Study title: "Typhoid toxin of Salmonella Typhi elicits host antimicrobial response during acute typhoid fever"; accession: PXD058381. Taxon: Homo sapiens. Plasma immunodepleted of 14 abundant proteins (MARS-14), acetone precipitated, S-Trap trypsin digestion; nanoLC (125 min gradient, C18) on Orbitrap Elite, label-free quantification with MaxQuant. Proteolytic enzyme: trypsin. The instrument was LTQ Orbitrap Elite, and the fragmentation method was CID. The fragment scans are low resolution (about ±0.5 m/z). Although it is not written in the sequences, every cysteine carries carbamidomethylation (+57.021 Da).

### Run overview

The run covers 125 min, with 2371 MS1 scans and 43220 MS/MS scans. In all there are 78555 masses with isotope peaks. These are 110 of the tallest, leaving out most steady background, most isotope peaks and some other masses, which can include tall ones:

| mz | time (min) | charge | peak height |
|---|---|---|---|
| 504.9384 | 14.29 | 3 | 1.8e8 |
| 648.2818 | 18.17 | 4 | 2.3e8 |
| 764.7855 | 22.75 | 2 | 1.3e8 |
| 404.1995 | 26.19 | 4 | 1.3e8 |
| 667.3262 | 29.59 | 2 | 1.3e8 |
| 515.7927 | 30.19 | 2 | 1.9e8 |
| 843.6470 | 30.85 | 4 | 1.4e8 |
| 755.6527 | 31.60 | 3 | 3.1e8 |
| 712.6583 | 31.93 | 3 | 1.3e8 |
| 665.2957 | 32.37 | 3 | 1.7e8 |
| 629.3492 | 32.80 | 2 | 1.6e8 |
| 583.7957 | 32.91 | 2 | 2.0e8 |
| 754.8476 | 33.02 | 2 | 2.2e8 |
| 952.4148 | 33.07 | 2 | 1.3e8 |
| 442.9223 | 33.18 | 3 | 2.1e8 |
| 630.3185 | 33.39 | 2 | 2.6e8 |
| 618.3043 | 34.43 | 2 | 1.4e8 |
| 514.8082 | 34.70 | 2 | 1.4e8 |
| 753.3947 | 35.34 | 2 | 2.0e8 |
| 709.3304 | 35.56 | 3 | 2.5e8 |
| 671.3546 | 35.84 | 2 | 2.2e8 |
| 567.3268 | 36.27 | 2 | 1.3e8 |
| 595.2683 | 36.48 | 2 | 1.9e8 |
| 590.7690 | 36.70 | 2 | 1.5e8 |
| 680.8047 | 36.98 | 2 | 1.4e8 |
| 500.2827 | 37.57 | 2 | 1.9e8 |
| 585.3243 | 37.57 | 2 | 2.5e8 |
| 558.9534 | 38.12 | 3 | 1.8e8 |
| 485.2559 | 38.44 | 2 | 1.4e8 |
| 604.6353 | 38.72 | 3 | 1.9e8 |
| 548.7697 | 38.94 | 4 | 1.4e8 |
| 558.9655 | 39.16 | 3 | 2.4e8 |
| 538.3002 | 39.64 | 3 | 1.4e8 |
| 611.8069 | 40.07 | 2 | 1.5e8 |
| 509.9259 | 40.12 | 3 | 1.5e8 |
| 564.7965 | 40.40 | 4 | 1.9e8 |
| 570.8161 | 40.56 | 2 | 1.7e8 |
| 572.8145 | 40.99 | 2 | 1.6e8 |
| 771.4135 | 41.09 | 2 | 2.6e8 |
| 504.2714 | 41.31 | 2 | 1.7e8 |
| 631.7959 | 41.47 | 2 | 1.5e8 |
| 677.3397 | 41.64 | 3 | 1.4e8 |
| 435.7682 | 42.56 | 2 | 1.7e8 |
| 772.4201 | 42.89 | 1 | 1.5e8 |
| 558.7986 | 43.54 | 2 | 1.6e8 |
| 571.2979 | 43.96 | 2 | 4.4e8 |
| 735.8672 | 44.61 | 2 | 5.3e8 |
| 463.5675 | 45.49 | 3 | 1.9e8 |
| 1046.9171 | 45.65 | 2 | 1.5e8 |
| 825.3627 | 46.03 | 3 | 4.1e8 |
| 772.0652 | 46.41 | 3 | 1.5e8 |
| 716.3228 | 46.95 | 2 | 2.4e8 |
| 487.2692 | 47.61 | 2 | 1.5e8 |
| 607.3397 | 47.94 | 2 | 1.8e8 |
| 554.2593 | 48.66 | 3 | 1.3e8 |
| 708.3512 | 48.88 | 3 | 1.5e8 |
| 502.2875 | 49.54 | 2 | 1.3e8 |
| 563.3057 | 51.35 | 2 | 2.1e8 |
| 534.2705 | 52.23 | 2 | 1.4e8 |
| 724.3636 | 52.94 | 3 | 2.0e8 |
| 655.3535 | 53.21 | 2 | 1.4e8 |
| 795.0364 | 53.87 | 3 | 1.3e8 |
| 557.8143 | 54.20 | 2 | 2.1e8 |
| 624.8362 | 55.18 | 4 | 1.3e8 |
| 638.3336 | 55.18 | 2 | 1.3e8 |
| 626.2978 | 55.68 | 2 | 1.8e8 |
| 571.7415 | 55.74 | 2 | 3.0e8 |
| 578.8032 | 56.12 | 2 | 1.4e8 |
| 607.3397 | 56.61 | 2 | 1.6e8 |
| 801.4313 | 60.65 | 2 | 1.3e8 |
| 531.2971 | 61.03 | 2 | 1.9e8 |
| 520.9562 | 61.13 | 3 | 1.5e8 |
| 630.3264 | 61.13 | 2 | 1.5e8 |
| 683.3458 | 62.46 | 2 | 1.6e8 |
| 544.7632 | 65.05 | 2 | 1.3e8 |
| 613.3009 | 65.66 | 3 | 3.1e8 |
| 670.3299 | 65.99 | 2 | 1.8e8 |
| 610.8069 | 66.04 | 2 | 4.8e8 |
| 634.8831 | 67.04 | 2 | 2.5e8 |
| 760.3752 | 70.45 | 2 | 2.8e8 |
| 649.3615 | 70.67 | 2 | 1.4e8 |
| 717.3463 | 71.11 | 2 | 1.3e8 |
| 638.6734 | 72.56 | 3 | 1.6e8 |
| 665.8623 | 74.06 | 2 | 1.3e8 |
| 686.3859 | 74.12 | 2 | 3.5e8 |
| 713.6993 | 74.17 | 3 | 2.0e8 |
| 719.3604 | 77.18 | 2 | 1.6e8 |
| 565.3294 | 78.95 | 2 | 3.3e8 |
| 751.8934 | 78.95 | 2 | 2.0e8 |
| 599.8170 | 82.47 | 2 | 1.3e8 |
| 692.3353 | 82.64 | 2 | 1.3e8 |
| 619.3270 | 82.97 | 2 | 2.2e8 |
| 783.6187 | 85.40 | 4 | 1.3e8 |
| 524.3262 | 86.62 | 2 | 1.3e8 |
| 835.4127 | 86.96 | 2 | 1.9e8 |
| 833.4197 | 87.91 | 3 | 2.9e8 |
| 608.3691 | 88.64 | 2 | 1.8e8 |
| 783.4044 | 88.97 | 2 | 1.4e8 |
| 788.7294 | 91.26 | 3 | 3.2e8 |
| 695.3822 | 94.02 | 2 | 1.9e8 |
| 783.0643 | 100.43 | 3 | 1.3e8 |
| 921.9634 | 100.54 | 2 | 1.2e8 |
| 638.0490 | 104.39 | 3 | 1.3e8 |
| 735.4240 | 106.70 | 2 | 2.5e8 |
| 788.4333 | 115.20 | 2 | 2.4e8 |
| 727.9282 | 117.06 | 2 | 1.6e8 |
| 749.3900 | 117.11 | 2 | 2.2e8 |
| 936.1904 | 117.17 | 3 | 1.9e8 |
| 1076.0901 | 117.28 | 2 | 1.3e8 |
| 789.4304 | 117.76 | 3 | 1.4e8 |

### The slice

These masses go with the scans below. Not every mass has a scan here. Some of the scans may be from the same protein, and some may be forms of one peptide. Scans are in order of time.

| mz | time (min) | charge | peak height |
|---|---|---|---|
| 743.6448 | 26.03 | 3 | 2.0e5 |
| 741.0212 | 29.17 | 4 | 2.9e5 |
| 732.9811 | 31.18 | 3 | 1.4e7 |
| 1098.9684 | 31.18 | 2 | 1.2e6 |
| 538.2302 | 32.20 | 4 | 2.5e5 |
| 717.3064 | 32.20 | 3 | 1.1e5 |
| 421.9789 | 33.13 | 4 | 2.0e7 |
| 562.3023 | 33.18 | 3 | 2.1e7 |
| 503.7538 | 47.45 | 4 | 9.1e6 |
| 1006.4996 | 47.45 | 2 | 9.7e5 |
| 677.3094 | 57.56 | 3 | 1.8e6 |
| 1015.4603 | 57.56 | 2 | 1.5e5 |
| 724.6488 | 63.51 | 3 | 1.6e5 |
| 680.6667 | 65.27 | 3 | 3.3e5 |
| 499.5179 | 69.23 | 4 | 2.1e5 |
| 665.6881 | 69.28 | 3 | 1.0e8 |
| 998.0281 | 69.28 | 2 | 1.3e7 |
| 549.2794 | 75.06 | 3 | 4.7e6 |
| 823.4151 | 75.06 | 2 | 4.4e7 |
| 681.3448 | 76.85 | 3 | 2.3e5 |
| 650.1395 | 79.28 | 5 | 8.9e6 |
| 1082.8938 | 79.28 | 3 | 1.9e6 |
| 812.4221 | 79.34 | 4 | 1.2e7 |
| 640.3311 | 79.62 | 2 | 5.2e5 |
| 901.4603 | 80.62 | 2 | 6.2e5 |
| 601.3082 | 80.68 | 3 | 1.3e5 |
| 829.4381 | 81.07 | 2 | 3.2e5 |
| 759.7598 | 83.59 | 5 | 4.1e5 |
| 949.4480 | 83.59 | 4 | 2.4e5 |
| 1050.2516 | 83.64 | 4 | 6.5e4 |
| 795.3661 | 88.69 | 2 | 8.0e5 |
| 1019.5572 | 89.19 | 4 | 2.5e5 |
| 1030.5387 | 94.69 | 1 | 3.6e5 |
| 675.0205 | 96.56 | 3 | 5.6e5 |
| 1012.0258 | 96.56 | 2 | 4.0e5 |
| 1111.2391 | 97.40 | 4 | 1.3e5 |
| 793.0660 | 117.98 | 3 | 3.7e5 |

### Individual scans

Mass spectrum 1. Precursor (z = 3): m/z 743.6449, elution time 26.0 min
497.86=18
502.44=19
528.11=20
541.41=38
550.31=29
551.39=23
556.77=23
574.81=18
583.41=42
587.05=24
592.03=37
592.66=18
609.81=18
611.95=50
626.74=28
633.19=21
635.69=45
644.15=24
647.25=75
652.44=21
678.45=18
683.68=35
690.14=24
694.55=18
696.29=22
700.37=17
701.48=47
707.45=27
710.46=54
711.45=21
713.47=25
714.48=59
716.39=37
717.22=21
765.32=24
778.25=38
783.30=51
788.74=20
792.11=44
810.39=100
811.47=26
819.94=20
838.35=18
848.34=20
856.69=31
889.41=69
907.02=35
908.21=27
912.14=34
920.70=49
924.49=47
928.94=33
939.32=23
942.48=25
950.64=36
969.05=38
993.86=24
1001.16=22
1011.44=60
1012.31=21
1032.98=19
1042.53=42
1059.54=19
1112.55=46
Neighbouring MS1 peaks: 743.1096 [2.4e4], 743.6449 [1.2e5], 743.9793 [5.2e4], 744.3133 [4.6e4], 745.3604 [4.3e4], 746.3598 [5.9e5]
Plausible peptides:
- QDGHLW(+31.99)CSTTSNYEQDQK | 80%
Peak annotations: 550.31: b(9)-18^2 | 556.77: y(9)^2 | 609.81: b(10)^2 | 647.25: y(5) | 710.46: b(12)^2 | 792.11: b(13)^2 | 810.39: y(6) | 811.47: y(6) 13C | 856.69: b(14)^2 | 920.70: b(15)^2 | 924.49: y(7) | 1011.44: y(8) | 1012.31: y(8) 13C | 1032.98: b(17)-18^2 | 1112.55: y(9)

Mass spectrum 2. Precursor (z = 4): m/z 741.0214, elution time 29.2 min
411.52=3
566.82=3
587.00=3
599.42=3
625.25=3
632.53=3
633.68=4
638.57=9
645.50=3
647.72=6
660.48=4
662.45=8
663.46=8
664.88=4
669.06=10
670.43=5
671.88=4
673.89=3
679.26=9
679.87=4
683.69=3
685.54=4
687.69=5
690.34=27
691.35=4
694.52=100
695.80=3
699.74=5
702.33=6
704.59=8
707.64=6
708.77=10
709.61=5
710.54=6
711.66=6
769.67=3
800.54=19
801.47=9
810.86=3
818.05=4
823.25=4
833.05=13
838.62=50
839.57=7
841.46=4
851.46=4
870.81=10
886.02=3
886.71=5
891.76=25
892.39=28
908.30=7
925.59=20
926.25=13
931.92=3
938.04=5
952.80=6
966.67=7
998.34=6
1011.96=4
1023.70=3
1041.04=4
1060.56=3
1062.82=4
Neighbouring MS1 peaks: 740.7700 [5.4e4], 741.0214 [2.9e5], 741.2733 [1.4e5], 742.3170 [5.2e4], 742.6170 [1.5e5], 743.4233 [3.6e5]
Plausible peptides: no reliable match

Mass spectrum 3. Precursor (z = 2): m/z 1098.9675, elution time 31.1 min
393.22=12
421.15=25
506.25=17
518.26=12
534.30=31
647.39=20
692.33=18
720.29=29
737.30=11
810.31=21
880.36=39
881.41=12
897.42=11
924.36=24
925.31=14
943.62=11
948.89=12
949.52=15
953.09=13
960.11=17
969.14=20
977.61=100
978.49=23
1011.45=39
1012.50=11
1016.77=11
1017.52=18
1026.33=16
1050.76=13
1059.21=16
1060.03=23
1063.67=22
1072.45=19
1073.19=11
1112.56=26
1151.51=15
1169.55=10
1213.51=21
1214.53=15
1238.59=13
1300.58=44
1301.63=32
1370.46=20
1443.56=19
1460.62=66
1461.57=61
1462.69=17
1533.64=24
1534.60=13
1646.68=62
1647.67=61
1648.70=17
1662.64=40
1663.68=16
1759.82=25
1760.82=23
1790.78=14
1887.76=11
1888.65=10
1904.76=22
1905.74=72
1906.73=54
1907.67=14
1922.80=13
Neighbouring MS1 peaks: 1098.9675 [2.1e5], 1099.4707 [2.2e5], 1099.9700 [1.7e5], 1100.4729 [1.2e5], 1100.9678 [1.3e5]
Plausible peptides:
- QDGHLWCSTTSNYEQDQK | 99%
Peak annotations: 421.15: b(4)-17 | 518.26: y(4) | 534.30: b(5)-17 or b(9)-18^2 | 647.39: y(5) | 720.29: b(6)-17 | 737.30: b(6) | 810.31: y(6) | 880.36: b(7)-17 or y(14)^2 | 897.42: b(7) | 924.36: y(7) | 925.31: y(7) 13C | 948.89: y(15)^2 | 977.61: y(16)^2 | 1011.45: y(8) | 1012.50: y(8) 13C | 1112.56: y(9) | 1169.55: b(10)-17 | 1213.51: y(10) | 1214.53: y(10) 13C | 1300.58: y(11) | 1301.63: y(11) 13C | 1370.46: b(12)-17 | 1443.56: y(12)-17 | 1460.62: y(12) | 1461.57: y(12) 13C | 1533.64: b(13)-17 | 1534.60: b(13)-17 13C | 1646.68: y(13) | 1647.67: y(13) 13C | 1662.64: b(14)-17 | 1663.68: b(14)-17 13C | 1759.82: y(14) | 1760.82: y(14) 13C | 1790.78: b(15)-17 | 1904.76: b(16)-18 | 1905.74: b(16)-17 | 1906.73: b(16)-17 13C | 1922.80: b(16)

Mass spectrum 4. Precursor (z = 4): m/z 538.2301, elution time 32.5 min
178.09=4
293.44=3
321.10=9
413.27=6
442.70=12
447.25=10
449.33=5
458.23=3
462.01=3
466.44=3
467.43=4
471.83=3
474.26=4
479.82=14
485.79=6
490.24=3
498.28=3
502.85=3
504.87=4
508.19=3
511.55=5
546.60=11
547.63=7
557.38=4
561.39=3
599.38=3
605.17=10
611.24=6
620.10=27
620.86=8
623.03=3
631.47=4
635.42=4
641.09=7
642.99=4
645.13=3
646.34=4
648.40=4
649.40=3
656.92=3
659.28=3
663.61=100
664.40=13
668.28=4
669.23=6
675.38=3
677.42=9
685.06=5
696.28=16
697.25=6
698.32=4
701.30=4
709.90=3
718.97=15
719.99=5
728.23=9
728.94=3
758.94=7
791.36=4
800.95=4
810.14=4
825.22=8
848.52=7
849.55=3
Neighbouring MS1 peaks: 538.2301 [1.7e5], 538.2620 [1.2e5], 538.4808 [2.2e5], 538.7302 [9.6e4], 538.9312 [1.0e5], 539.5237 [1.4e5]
Plausible peptides:
- CCPDYESFCAEVKDNKK | 90%
Peak annotations: 321.10: b(2) | 442.70: y(11)^3 | 479.82: y(12)-18^3 | 546.60: y(9)^2 | 620.10: y(10)^2 | 663.61: y(11)^2 | 696.28: b(5) | 697.25: b(5) 13C | 718.97: y(12)-18^2 | 728.23: y(12)^2 | 825.22: b(6)

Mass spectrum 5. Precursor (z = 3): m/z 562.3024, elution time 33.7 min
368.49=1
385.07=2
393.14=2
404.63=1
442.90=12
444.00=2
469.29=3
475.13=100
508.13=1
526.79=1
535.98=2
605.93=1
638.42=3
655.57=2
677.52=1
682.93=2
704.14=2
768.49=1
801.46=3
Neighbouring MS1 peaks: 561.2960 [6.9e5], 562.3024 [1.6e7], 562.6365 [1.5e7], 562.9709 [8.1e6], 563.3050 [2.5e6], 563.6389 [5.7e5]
Plausible peptides:
- CRSLGPKPVSQVSNR | 90%
Peak annotations: 475.13: y(4) | 655.57: b(12)^2

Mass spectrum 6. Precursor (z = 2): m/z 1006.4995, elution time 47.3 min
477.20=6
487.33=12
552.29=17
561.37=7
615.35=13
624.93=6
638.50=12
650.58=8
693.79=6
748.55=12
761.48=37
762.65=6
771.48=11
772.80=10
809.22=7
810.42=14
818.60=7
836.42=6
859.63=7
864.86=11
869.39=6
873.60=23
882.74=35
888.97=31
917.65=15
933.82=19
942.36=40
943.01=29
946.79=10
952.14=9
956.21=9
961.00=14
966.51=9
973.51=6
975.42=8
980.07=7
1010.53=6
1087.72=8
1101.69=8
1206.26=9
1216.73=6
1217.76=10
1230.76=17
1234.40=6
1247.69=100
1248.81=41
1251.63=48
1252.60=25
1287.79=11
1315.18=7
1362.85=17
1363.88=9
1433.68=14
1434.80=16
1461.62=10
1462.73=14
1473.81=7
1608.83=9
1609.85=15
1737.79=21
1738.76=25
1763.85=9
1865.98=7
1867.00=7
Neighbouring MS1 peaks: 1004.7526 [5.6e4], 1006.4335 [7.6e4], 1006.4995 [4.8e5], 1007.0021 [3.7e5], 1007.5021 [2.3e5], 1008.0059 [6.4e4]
Plausible peptides:
- TFGSGEADCGLRPLFEKK | 99%
Peak annotations: 561.37: b(6)-18 | 615.35: y(10)-18^2 | 761.48: y(6) | 762.65: y(6) 13C | 810.42: y(14)^2 | 869.39: b(16)^2 | 873.60: y(16)-18^2 | 882.74: y(16)^2 | 917.65: y(7) | 956.21: y(17)^2 | 1087.72: y(9) | 1230.76: y(10)-17 | 1234.40: b(12)-17 | 1247.69: y(10) | 1248.81: y(10) 13C | 1251.63: b(12) | 1252.60: b(12) 13C | 1362.85: y(11) | 1363.88: y(11) 13C | 1433.68: y(12) | 1461.62: b(14) | 1608.83: b(15) | 1737.79: b(16) | 1738.76: b(16) 13C | 1763.85: y(16) | 1865.98: b(17) | 1867.00: b(17) 13C

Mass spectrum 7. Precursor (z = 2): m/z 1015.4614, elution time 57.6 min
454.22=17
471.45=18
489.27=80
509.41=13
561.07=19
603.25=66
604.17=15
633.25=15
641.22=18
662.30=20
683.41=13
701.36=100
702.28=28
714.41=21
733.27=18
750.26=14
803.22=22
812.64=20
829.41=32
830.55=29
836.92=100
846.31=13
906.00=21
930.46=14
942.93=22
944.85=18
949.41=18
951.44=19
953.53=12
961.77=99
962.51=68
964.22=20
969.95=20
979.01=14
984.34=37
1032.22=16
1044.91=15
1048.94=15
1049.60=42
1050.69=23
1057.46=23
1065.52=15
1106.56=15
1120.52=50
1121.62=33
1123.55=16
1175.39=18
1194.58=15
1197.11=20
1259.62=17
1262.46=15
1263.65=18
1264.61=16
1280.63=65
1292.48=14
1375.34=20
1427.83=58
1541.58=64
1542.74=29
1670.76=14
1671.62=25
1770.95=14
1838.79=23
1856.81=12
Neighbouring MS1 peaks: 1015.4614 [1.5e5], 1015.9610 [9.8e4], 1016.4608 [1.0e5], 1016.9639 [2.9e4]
Plausible peptides:
- (+27.99)-ITDNMFCAGYKPDEGKR | 90%
Peak annotations: 454.22: b(4)-18 | 489.27: y(4) | 561.07: y(10)^2 | 603.25: b(5) | 683.41: y(6)-18 | 701.36: y(6) | 702.28: y(6) 13C | 714.41: y(12)^2 | 733.27: b(6)-17 | 750.26: b(6) | 829.41: y(7) | 836.92: y(14)^2 | 944.85: y(16)^2 | 1049.60: y(9) | 1050.69: y(9) 13C | 1120.52: y(10) | 1121.62: y(10) 13C | 1280.63: y(11) | 1427.83: y(12) | 1541.58: b(13) | 1542.74: b(13) 13C | 1670.76: b(14) | 1838.79: b(16)-17

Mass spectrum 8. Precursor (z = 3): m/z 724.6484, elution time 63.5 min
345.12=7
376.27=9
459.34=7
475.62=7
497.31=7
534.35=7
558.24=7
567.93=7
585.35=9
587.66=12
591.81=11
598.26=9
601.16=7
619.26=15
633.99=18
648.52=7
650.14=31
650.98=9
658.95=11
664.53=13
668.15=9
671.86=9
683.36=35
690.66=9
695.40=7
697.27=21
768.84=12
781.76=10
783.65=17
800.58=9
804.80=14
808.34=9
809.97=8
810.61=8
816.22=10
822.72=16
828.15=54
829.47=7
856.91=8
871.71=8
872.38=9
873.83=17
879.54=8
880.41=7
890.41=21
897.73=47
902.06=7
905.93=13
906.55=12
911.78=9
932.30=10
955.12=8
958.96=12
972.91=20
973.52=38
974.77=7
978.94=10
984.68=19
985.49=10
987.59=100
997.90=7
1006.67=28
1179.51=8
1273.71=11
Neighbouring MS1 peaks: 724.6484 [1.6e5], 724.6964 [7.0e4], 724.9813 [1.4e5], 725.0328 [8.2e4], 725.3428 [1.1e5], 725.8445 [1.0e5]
Plausible peptides:
- (+27.99)-WYQMGIVSWGEGCDRDGK | 35%
Peak annotations: 619.26: b(4)-18 or b(10)^2 | 633.99: y(11)^2 | 683.36: y(12)^2 or b(11)^2 | 768.84: y(14)^2 | 897.73: y(16)^2 | 906.55: b(7)

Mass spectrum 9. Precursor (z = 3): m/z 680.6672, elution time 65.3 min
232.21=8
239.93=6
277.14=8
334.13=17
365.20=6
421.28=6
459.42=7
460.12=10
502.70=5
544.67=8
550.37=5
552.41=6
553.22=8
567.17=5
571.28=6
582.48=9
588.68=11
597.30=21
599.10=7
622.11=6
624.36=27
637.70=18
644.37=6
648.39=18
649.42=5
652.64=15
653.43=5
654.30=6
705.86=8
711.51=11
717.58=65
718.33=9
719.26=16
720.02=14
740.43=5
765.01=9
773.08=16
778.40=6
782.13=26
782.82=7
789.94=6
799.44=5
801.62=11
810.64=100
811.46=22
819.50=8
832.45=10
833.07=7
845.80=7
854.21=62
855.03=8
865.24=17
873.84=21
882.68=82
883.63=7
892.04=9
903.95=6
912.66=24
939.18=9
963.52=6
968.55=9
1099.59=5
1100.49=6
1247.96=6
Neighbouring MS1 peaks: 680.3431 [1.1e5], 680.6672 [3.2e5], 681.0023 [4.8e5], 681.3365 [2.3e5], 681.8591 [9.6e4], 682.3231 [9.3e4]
Plausible peptides:
- (+27.99)-TFGSGEADCGLRPLFEKK | 80%
- T(+27.99)FGSGEADCGLRPLFEKK | 5%
Peak annotations for the first candidate: 277.14: b(2) | 334.13: b(3) | 421.28: b(4) | 459.42: y(7)^2 | 460.12: b(5)-18 | 544.67: y(9)^2 | 553.22: b(11)-18^2 | 588.68: y(16)^3 | 624.36: y(10)^2 | 637.70: y(17)^3 | 717.58: y(12)^2 | 773.08: y(13)-18^2 | 782.13: y(13)^2 | 801.62: y(14)-18^2 | 810.64: y(14)^2 | 854.21: y(15)^2 | 882.68: y(16)^2

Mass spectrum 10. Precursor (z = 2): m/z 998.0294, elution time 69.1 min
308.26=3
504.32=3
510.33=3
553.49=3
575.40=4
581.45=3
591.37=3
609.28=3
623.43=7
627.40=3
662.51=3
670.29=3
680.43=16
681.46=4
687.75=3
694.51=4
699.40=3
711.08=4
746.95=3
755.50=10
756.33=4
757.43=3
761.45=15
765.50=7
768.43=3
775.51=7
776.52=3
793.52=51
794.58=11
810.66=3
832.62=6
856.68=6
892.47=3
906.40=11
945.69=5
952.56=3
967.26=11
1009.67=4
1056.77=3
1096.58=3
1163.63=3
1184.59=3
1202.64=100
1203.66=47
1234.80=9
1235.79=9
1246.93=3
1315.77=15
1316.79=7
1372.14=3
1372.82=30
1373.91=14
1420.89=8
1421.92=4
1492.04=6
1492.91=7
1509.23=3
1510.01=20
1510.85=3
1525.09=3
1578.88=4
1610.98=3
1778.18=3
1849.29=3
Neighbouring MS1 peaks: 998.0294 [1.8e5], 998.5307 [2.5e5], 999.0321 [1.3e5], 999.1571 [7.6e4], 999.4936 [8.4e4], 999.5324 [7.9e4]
Plausible peptides:
- LAVTTHGLPCLAWASAQAK | 99%
Peak annotations: 504.32: y(5) | 553.49: y(10)^2 | 575.40: y(6) | 623.43: b(6) | 662.51: b(7)-18 | 680.43: b(7) | 681.46: b(7) 13C | 755.50: y(14)^2 | 761.45: y(7) | 765.50: a(8) | 775.51: b(8)-18 | 776.52: b(8)-18 13C | 793.52: b(8) | 794.58: b(8) 13C | 832.62: y(8) | 856.68: y(16)^2 | 906.40: y(17)^2 | 945.69: y(9) | 1163.63: b(11) | 1184.59: y(11)-18 | 1202.64: y(11) | 1203.66: y(11) 13C | 1234.80: b(12) | 1235.79: b(12) 13C | 1315.77: y(12) | 1316.79: y(12) 13C | 1372.82: y(13) | 1373.91: y(13) 13C | 1420.89: b(13) | 1421.92: b(13) 13C | 1492.91: y(14)-17 | 1510.01: y(14) | 1510.85: y(14) 13C | 1578.88: b(15) | 1610.98: y(15) | 1778.18: b(17)

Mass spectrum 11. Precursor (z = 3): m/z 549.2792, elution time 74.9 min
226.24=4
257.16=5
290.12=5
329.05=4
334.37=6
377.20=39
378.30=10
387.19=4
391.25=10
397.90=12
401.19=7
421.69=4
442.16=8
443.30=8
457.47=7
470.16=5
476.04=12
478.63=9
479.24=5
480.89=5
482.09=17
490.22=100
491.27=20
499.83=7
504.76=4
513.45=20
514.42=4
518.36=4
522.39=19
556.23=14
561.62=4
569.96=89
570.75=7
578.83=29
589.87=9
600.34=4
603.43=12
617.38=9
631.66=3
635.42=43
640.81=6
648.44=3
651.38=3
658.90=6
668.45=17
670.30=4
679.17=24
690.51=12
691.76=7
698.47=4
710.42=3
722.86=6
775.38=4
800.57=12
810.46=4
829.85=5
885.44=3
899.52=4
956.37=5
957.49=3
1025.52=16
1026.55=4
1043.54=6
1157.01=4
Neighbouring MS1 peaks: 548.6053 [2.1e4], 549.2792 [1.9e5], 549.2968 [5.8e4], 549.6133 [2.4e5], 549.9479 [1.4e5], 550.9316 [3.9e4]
Plausible peptides:
- SPQELLCGASLISDR | 99%
Peak annotations: 290.12: y(2) | 377.20: y(3) | 378.30: y(3) 13C | 442.16: b(4) | 478.63: b(9)^2 | 490.22: y(4) | 491.27: y(4) 13C | 513.45: b(10)-18^2 | 522.39: b(10)^2 | 569.96: b(11)-18^2 | 578.83: b(11)^2 | 603.43: y(5) | 635.42: b(12)^2 | 651.38: b(6)-17 | 668.45: b(6) | 679.17: b(13)^2 | 690.51: y(6) | 810.46: b(7)-18 | 885.44: b(8) | 956.37: b(9) | 957.49: b(9) 13C | 1025.52: b(10)-18 | 1026.55: b(10)-18 13C | 1043.54: b(10)

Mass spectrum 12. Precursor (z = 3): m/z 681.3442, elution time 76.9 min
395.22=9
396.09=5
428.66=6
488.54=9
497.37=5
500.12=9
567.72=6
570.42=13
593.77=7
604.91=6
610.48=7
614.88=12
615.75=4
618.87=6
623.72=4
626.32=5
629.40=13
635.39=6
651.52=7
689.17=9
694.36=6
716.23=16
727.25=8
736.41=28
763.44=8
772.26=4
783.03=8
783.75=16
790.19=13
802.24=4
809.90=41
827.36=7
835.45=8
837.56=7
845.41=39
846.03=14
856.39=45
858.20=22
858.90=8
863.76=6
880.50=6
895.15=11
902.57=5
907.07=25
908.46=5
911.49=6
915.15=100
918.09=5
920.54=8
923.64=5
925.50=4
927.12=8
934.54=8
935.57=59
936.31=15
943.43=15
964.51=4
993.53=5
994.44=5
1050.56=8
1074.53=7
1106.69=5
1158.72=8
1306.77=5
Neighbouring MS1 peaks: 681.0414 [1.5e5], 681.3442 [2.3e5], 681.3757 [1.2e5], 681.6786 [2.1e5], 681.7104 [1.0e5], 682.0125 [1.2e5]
Plausible peptides:
- (+27.99)-KPVAFSDYIHPVCLPDR | 75%
- K(+27.99)PVAFSDYIHPVCLPDR | 10%
Peak annotations for the first candidate: 497.37: y(8)^2 | 500.12: y(4) | 593.77: b(10)^2 | 629.40: y(16)^3 | 635.39: y(10)^2 | 727.25: y(12)-18^2 | 736.41: y(12)^2 | 809.90: y(13)^2 | 845.41: y(14)^2 | 856.39: y(7) | 895.15: y(15)^2 | 936.31: b(8) | 943.43: y(16)^2 | 993.53: y(8)

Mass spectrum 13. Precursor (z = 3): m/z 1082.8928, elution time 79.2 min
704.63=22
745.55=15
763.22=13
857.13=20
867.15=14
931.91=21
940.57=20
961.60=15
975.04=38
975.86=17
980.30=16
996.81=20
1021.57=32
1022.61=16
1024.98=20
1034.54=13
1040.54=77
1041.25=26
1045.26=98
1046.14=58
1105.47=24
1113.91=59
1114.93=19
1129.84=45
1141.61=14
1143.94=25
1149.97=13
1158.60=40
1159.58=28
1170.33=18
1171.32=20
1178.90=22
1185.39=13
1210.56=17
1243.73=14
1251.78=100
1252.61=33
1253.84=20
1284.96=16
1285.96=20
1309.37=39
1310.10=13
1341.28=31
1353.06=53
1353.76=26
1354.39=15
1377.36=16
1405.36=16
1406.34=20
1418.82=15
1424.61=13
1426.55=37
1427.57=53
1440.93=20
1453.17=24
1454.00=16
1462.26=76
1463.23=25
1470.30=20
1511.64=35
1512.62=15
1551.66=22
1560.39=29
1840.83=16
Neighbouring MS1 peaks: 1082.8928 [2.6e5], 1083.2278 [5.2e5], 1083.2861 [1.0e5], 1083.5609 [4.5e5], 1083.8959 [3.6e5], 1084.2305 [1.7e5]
Plausible peptides:
- KPVAFSDYIHPVCLPDRETAASLLQAGYK | 99%
Peak annotations: 704.63: y(13)^2 | 745.55: b(7) | 857.13: b(23)^3 | 867.15: y(16)^2 | 975.04: y(26)^3 | 996.81: y(18)^2 | 1021.57: y(10) or b(9) | 1040.54: y(28)^3 | 1045.26: y(19)^2 | 1113.91: y(20)^2 or b(19)^2 | 1141.61: b(10)-17 | 1158.60: b(10) | 1159.58: b(10) 13C | 1170.33: y(21)^2 | 1251.78: y(12) or y(22)^2 | 1284.96: b(23)^2 | 1309.37: y(23)^2 | 1341.28: b(24)^2 | 1353.06: y(24)^2 | 1405.36: b(25)^2 | 1426.55: y(25)^2 | 1440.93: b(26)^2 | 1511.64: y(27)^2

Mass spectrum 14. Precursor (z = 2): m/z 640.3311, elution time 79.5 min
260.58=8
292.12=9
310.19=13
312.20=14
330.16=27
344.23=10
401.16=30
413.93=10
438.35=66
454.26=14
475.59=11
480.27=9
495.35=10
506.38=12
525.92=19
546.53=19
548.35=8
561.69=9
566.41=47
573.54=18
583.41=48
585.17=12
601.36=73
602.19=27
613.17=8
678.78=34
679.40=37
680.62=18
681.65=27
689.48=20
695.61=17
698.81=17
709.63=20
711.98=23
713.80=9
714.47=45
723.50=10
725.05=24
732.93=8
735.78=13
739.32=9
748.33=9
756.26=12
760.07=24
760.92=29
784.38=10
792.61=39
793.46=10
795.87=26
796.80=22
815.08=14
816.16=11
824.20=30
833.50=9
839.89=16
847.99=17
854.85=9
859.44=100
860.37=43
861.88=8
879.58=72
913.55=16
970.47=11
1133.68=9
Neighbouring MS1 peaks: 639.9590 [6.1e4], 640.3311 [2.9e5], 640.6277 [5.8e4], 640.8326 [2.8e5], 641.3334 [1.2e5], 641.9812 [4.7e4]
Plausible peptides:
- (+27.99)-ETAASLLQAGYK | 90%
Peak annotations: 310.19: y(2) | 312.20: b(3)-18 | 330.16: b(3) | 401.16: b(4) | 438.35: y(4) | 548.35: y(5)-18 | 566.41: y(5) | 583.41: b(6)-18 | 601.36: b(6) | 602.19: b(6) 13C | 679.40: y(6) | 714.47: b(7) | 792.61: y(7) | 793.46: y(7) 13C | 879.58: y(8) | 913.55: b(9) | 970.47: b(10) | 1133.68: b(11)

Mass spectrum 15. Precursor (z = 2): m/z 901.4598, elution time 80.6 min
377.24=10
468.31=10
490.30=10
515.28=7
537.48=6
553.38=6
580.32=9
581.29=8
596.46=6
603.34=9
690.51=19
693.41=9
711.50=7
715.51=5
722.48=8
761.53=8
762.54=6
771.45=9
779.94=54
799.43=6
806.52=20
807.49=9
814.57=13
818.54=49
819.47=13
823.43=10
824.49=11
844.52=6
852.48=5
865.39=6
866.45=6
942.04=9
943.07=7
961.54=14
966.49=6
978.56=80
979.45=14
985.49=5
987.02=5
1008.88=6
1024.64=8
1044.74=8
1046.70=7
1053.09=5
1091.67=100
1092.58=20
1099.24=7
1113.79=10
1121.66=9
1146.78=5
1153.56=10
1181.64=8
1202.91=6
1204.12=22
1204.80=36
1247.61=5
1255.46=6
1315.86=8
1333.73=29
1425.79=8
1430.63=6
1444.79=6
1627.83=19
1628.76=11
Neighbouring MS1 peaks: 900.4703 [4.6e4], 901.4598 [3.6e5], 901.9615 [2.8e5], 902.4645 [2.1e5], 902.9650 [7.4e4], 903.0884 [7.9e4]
Compared with scan 11, this peptide measures about 156.09 Da heavier. Recurring here: that scan's y(3), y(4), y(5) and y(6). Shifted by that mass: scan 11's b(6) to 824.49 (b(7) here).
Plausible peptides:
- (+27.99)-KSPQELLCGASLISDR | 90%
Peak annotations: 377.24: y(3) | 490.30: y(4) | 537.48: y(10)-18^2 | 580.32: b(5)-18 | 603.34: y(5) | 690.51: y(6) | 693.41: b(6)-18 | 711.50: b(6) | 722.48: y(13)-18^2 | 761.53: y(7) | 779.94: y(14)^2 | 806.52: b(7)-18 | 814.57: b(15)^2 or y(15)-18^2 | 818.54: y(8) | 819.47: y(8) 13C | 823.43: y(15)^2 | 824.49: b(7) | 961.54: y(9)-17 | 966.49: b(8)-18 | 978.56: y(9) | 979.45: y(9) 13C | 1024.64: b(9)-17 | 1091.67: y(10) | 1092.58: y(10) 13C | 1181.64: b(11)-18 | 1204.80: y(11) | 1333.73: y(12) | 1425.79: b(13) | 1444.79: y(13)-17 | 1627.83: b(15) | 1628.76: b(15) 13C

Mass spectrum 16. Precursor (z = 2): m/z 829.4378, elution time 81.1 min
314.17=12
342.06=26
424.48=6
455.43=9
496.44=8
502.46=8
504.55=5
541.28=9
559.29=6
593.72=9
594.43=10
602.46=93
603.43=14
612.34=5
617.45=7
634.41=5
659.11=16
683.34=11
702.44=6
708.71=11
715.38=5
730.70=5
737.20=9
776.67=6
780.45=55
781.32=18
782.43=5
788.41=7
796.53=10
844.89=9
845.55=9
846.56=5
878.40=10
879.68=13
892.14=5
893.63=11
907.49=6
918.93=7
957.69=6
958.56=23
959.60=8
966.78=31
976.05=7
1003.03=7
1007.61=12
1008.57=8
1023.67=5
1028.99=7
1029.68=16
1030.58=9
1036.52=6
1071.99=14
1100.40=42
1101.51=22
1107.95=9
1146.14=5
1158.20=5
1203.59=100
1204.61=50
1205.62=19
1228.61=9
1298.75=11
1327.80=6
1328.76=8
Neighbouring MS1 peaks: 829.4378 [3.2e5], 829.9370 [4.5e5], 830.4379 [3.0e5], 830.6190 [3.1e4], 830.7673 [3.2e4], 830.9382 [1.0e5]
Plausible peptides:
- (+27.99)-VDVIPVNLPGEHGQR | 85%
Peak annotations: 314.17: a(3) | 342.06: b(3) | 455.43: b(4) | 504.55: y(9)^2 | 602.46: y(11)^2 | 634.41: b(6)-17 | 659.11: y(12)^2 | 683.34: y(6) | 708.71: y(13)^2 | 780.45: y(7) | 781.32: y(7) 13C | 878.40: b(8) | 893.63: y(8) | 957.69: b(9)-18 | 958.56: b(9)-17 | 959.60: b(9)-17 13C | 1007.61: y(9) | 1008.57: y(9) 13C | 1203.59: y(11) | 1204.61: y(11) 13C | 1298.75: b(12) | 1327.80: a(13)

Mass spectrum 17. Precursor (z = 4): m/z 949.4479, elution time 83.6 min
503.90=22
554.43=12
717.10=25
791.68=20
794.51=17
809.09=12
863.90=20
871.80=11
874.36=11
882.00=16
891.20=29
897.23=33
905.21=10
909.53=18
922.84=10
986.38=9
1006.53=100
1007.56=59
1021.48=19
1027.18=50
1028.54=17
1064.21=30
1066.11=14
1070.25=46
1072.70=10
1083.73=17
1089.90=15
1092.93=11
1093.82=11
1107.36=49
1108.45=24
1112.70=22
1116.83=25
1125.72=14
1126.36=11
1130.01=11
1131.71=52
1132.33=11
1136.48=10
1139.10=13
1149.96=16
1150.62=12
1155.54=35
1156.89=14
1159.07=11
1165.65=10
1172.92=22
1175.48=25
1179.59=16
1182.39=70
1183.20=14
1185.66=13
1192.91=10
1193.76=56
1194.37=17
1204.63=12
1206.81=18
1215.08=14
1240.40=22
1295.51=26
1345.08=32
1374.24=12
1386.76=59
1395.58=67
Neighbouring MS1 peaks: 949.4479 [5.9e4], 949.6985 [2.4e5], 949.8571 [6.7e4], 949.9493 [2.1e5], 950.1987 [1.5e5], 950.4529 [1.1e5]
Plausible peptides:
- SEDAGGAEGETPHMLLRPHVFMPEVTPDMDYLPR | 99%
Peak annotations: 503.90: y(8)^2 | 554.43: y(9)^2 | 717.10: b(8) | 863.90: b(24)^3 | 1006.53: y(8) | 1007.56: y(8) 13C | 1027.18: y(26)^3 | 1107.36: y(9) | 1108.45: y(9) 13C | 1112.70: y(29)^3 | 1131.71: y(30)^3 | 1155.54: y(31)^3 | 1156.89: y(19)^2 | 1182.39: b(22)^2 | 1193.76: y(32)^3 | 1345.08: b(25)^2 | 1395.58: b(26)^2

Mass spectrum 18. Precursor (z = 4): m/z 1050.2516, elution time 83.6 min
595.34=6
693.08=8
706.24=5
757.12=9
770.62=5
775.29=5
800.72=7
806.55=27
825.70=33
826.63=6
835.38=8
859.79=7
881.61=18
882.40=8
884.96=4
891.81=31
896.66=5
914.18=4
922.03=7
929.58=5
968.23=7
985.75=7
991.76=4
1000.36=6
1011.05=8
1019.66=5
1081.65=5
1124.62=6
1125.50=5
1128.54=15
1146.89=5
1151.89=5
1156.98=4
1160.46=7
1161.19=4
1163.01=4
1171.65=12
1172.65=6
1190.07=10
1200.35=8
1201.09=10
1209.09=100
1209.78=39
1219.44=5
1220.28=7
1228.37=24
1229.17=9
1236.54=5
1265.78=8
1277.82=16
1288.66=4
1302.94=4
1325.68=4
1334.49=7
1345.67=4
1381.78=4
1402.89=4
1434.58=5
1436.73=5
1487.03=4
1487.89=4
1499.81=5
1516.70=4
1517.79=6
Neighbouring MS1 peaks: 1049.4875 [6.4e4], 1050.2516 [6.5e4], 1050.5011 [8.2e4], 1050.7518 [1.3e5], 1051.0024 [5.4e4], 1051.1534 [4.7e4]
Plausible peptides:
- TPFVTHPGYDTGN(-17.03)GIQLPGTSGQQPSVGQQMIFEEHGFR | 25%
- TPFVTHPGYDTGNGIQ(-17.03)LPGTSGQQPSVGQQMIFEEHGFR | 5%
Peak annotations for the first candidate: 806.55: y(22)^3 | 835.38: b(16)^2 | 881.61: y(15)^2 | 891.81: b(17)^2 | 1000.36: b(9) | 1081.65: y(19)^2 | 1200.35: y(22)-18^2 | 1209.09: y(22)^2 | 1265.78: y(23)^2

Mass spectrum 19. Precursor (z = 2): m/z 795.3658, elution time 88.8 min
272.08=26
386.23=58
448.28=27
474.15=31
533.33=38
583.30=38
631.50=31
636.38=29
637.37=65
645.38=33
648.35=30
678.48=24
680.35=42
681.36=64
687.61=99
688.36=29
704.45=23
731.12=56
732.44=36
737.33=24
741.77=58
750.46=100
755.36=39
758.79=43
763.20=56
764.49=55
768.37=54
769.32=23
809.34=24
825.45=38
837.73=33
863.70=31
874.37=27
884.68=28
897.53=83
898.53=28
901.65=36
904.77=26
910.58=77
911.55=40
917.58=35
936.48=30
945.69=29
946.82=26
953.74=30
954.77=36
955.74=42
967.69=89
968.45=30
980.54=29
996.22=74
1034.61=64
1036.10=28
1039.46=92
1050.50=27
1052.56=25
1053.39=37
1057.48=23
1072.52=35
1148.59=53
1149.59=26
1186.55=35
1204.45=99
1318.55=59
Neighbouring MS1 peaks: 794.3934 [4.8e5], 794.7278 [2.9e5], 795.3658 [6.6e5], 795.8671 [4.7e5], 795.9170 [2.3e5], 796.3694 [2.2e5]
Plausible peptides:
- (+27.99)-TATSEYQTFFNPR | 90%
Peak annotations: 272.08: y(2) | 386.23: y(3) | 533.33: y(4) | 680.35: y(5) | 681.36: b(6) | 731.12: y(12)^2 | 809.34: b(7) | 1039.46: b(9)-18 | 1057.48: b(9) | 1072.52: y(8) | 1186.55: b(10)-18 | 1204.45: b(10) | 1318.55: b(11)

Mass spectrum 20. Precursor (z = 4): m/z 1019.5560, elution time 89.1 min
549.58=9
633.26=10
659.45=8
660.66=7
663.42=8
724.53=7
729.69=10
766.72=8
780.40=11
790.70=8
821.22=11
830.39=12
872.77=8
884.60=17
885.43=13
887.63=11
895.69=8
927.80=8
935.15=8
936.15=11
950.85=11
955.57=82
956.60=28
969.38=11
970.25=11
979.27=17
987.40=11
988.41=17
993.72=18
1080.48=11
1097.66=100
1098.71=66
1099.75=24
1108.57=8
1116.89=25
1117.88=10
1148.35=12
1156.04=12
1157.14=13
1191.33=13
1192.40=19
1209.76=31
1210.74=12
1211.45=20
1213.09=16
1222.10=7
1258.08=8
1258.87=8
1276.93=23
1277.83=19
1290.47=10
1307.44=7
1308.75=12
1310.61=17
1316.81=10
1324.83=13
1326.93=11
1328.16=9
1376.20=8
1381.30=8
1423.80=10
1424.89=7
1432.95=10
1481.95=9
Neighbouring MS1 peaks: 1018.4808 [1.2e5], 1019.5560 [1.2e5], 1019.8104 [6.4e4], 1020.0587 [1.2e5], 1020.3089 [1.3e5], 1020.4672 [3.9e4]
Plausible peptides:
- VTGWGNLKETWTANVGKGQPSVLQVVNLPIVERPVCK picked at isotope +1 | 55%
- VTGWGN(+0.98)LKETWTANVGKGQPSVLQVVNLPIVERPVCK | 15%
- VTGWGNLKETWTAN(+0.98)VGKGQPSVLQVVNLPIVERPVCK | 10%
Peak annotations for the first candidate: 549.58: y(9)^2 | 659.45: y(5) | 887.63: y(7) | 935.15: y(26)^3 | 950.85: b(18)^2 | 955.57: b(27)^3 | 1097.66: y(9) | 1098.71: y(9) 13C | 1116.89: y(20)^2 | 1156.04: b(22)^2 | 1213.09: b(23)^2 | 1276.93: b(24)^2 | 1324.83: y(11) | 1376.20: b(26)^2 | 1423.80: y(12) | 1424.89: y(12) 13C | 1432.95: b(27)^2

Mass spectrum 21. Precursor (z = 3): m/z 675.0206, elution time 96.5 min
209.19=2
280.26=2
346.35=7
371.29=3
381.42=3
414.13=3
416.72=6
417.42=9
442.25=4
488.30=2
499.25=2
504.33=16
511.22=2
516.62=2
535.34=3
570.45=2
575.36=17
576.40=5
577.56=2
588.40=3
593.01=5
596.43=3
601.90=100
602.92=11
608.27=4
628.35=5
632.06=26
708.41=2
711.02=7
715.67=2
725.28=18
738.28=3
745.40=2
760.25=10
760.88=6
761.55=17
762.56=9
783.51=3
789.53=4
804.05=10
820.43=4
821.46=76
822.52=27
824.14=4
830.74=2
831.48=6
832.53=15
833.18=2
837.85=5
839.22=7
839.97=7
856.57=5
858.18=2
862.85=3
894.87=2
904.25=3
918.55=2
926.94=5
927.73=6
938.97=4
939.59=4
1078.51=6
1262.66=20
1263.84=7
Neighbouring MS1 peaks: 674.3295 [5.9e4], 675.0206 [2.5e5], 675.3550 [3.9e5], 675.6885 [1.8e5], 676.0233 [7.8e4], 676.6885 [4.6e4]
Compared with scan 10, this peptide measures about 28.00 Da heavier. Shared peaks include scan 10's y(5), y(6), y(7), y(8) and y(16)^2. Moved by the same mass: scan 10's b(7) to 708.41, b(8) to 821.46, b(12) to 1262.66.
Plausible peptides:
- (+27.99)-LAVTTHGLPCLAWASAQAK | 85%
Peak annotations: 209.19: y(4)^2 | 346.35: y(3) | 381.42: y(7)^2 | 417.42: y(4) | 504.33: y(5) | 575.36: y(6) | 576.40: y(6) 13C | 596.43: b(11)^2 | 601.90: y(11)^2 | 632.06: b(12)^2 | 708.41: b(7) | 725.28: b(13)^2 | 760.25: b(14)^2 | 761.55: y(7) | 762.56: y(7) 13C | 804.05: b(15)^2 | 821.46: b(8) | 822.52: b(8) 13C | 832.53: y(8) | 856.57: y(16)^2 | 918.55: b(9) | 938.97: b(18)^2 | 1078.51: b(10) | 1262.66: b(12) | 1263.84: b(12) 13C

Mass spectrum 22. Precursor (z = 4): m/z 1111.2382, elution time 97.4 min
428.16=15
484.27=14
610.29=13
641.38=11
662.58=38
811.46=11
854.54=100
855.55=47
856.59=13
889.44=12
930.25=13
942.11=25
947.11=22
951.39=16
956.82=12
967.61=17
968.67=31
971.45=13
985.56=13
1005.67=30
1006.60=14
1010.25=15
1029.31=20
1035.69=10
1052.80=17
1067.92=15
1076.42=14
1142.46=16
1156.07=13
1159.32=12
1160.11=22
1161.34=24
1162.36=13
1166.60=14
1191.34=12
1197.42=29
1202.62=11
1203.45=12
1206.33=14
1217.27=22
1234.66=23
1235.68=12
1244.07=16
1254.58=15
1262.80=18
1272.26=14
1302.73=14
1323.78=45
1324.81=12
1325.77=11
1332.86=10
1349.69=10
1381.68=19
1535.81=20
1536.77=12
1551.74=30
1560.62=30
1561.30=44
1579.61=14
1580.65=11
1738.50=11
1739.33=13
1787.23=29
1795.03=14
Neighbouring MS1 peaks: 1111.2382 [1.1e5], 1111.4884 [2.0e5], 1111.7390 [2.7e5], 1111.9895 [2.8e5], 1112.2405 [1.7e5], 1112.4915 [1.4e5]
Plausible peptides:
- QMLCTCLGNGVSCQETAVTQTYGGNSN(+0.98)GEPCVLPFTYNGR | 50%
- QMLCTCLGN(+0.98)GVSCQETAVTQTYGGNSNGEPCVLPFTYNGR | 20%
- QMLCTCLGNGVSCQETAVTQTYGGN(+0.98)SNGEPCVLPFTYNGR | 5%
Peak annotations for the first candidate: 610.29: y(5) | 662.58: y(11)^2 | 854.54: y(7) | 855.55: y(7) 13C | 889.44: b(7)-18 | 942.11: y(17)^2 | 967.61: y(8) | 1005.67: b(18)^2 | 1166.60: y(21)^2 | 1217.27: y(22)^2 | 1234.66: b(11) | 1235.68: b(11) 13C | 1323.78: y(11) | 1324.81: y(11) 13C | 1560.62: b(29)^2 | 1561.30: y(28)^2 | 1738.50: b(32)^2 | 1795.03: b(33)^2

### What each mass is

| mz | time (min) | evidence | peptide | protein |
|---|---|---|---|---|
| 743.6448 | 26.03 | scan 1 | QDGHLW(+31.99)CSTTSNYEQDQK (uncertain) | FN1, if the peptide is right |
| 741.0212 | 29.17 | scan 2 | no label | - |
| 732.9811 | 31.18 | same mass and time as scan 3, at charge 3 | QDGHLWCSTTSNYEQDQK | FN1 |
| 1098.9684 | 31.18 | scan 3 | QDGHLWCSTTSNYEQDQK | FN1 |
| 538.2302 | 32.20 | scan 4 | CCPDYESFCAEVKDNKK | a variant or close relative of PRG4 |
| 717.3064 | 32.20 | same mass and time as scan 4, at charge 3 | CCPDYESFCAEVKDNKK | a variant or close relative of PRG4 |
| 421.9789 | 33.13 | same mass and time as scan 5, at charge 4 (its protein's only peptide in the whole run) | CRSLGPKPVSQVSNR | COL25A1-DT (rests on one peptide) |
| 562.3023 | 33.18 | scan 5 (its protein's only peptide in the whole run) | CRSLGPKPVSQVSNR | COL25A1-DT (rests on one peptide) |
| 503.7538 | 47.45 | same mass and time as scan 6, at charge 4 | TFGSGEADCGLRPLFEKK | F2 |
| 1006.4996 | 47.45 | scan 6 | TFGSGEADCGLRPLFEKK | F2 |
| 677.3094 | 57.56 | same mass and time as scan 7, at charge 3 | (+27.99)-ITDNMFCAGYKPDEGKR | F2 |
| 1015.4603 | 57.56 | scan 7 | (+27.99)-ITDNMFCAGYKPDEGKR | F2 |
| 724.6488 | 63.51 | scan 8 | (+27.99)-WYQMGIVSWGEGCDRDGK (only a guess) | F2, if the peptide is right |
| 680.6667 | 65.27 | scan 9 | (+27.99)-TFGSGEADCGLRPLFEKK (site uncertain) | F2 |
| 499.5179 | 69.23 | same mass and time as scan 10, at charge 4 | LAVTTHGLPCLAWASAQAK | F2 |
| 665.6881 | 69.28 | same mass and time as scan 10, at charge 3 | LAVTTHGLPCLAWASAQAK | F2 |
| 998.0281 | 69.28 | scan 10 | LAVTTHGLPCLAWASAQAK | F2 |
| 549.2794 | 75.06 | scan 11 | SPQELLCGASLISDR | F2 |
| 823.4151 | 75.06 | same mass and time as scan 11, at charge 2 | SPQELLCGASLISDR | F2 |
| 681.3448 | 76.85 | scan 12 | (+27.99)-KPVAFSDYIHPVCLPDR (site uncertain) | F2 |
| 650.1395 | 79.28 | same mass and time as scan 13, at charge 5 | KPVAFSDYIHPVCLPDRETAASLLQAGYK | F2 |
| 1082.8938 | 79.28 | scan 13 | KPVAFSDYIHPVCLPDRETAASLLQAGYK | F2 |
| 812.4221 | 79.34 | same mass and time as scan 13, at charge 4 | KPVAFSDYIHPVCLPDRETAASLLQAGYK | F2 |
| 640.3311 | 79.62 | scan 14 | (+27.99)-ETAASLLQAGYK | F2 |
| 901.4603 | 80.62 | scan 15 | (+27.99)-KSPQELLCGASLISDR | F2 |
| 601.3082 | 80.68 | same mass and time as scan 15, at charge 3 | (+27.99)-KSPQELLCGASLISDR | F2 |
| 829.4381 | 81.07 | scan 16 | (+27.99)-VDVIPVNLPGEHGQR | FN1 |
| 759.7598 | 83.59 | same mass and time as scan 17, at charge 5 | SEDAGGAEGETPHMLLRPHVFMPEVTPDMDYLPR | PRG4 |
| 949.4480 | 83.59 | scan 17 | SEDAGGAEGETPHMLLRPHVFMPEVTPDMDYLPR | PRG4 |
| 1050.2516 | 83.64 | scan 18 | TPFVTHPGYDTGN(-17.03)GIQLPGTSGQQPSVGQQMIFEEHGFR (only a guess) | FN1, if the peptide is right |
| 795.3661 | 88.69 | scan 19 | (+27.99)-TATSEYQTFFNPR | F2 |
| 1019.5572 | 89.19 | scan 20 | VTGWGNLKETWTANVGKGQPSVLQVVNLPIVERPVCK picked at isotope +1 (uncertain) | F2, if the peptide is right |
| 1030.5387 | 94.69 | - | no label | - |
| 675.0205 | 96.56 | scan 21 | (+27.99)-LAVTTHGLPCLAWASAQAK | F2 |
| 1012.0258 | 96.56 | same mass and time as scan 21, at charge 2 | (+27.99)-LAVTTHGLPCLAWASAQAK | F2 |
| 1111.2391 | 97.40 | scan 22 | QMLCTCLGNGVSCQETAVTQTYGGNSN(+0.98)GEPCVLPFTYNGR (uncertain) | FN1, if the peptide is right |
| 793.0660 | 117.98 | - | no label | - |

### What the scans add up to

- Scans 3 and 16: 2 peptides of Fibronectin (FN1, P02751). These scans cover residues 380-397 and 939-953 of its 2477 residues. Scans 1, 18 and 22 may belong here too.
- Scans 4 and 17: 2 peptides of Proteoglycan 4 (PRG4, Q92954) or of its close relatives.
- Scans 6, 7, 9, 10, 11, 12, 13, 14, 15, 19 and 21: 9 peptides of Prothrombin (F2, P00734). These scans cover residues 225-243, 315-345, 384-399, 470-498 and 544-560 of its 622 residues. Scans 8 and 20 may belong here too.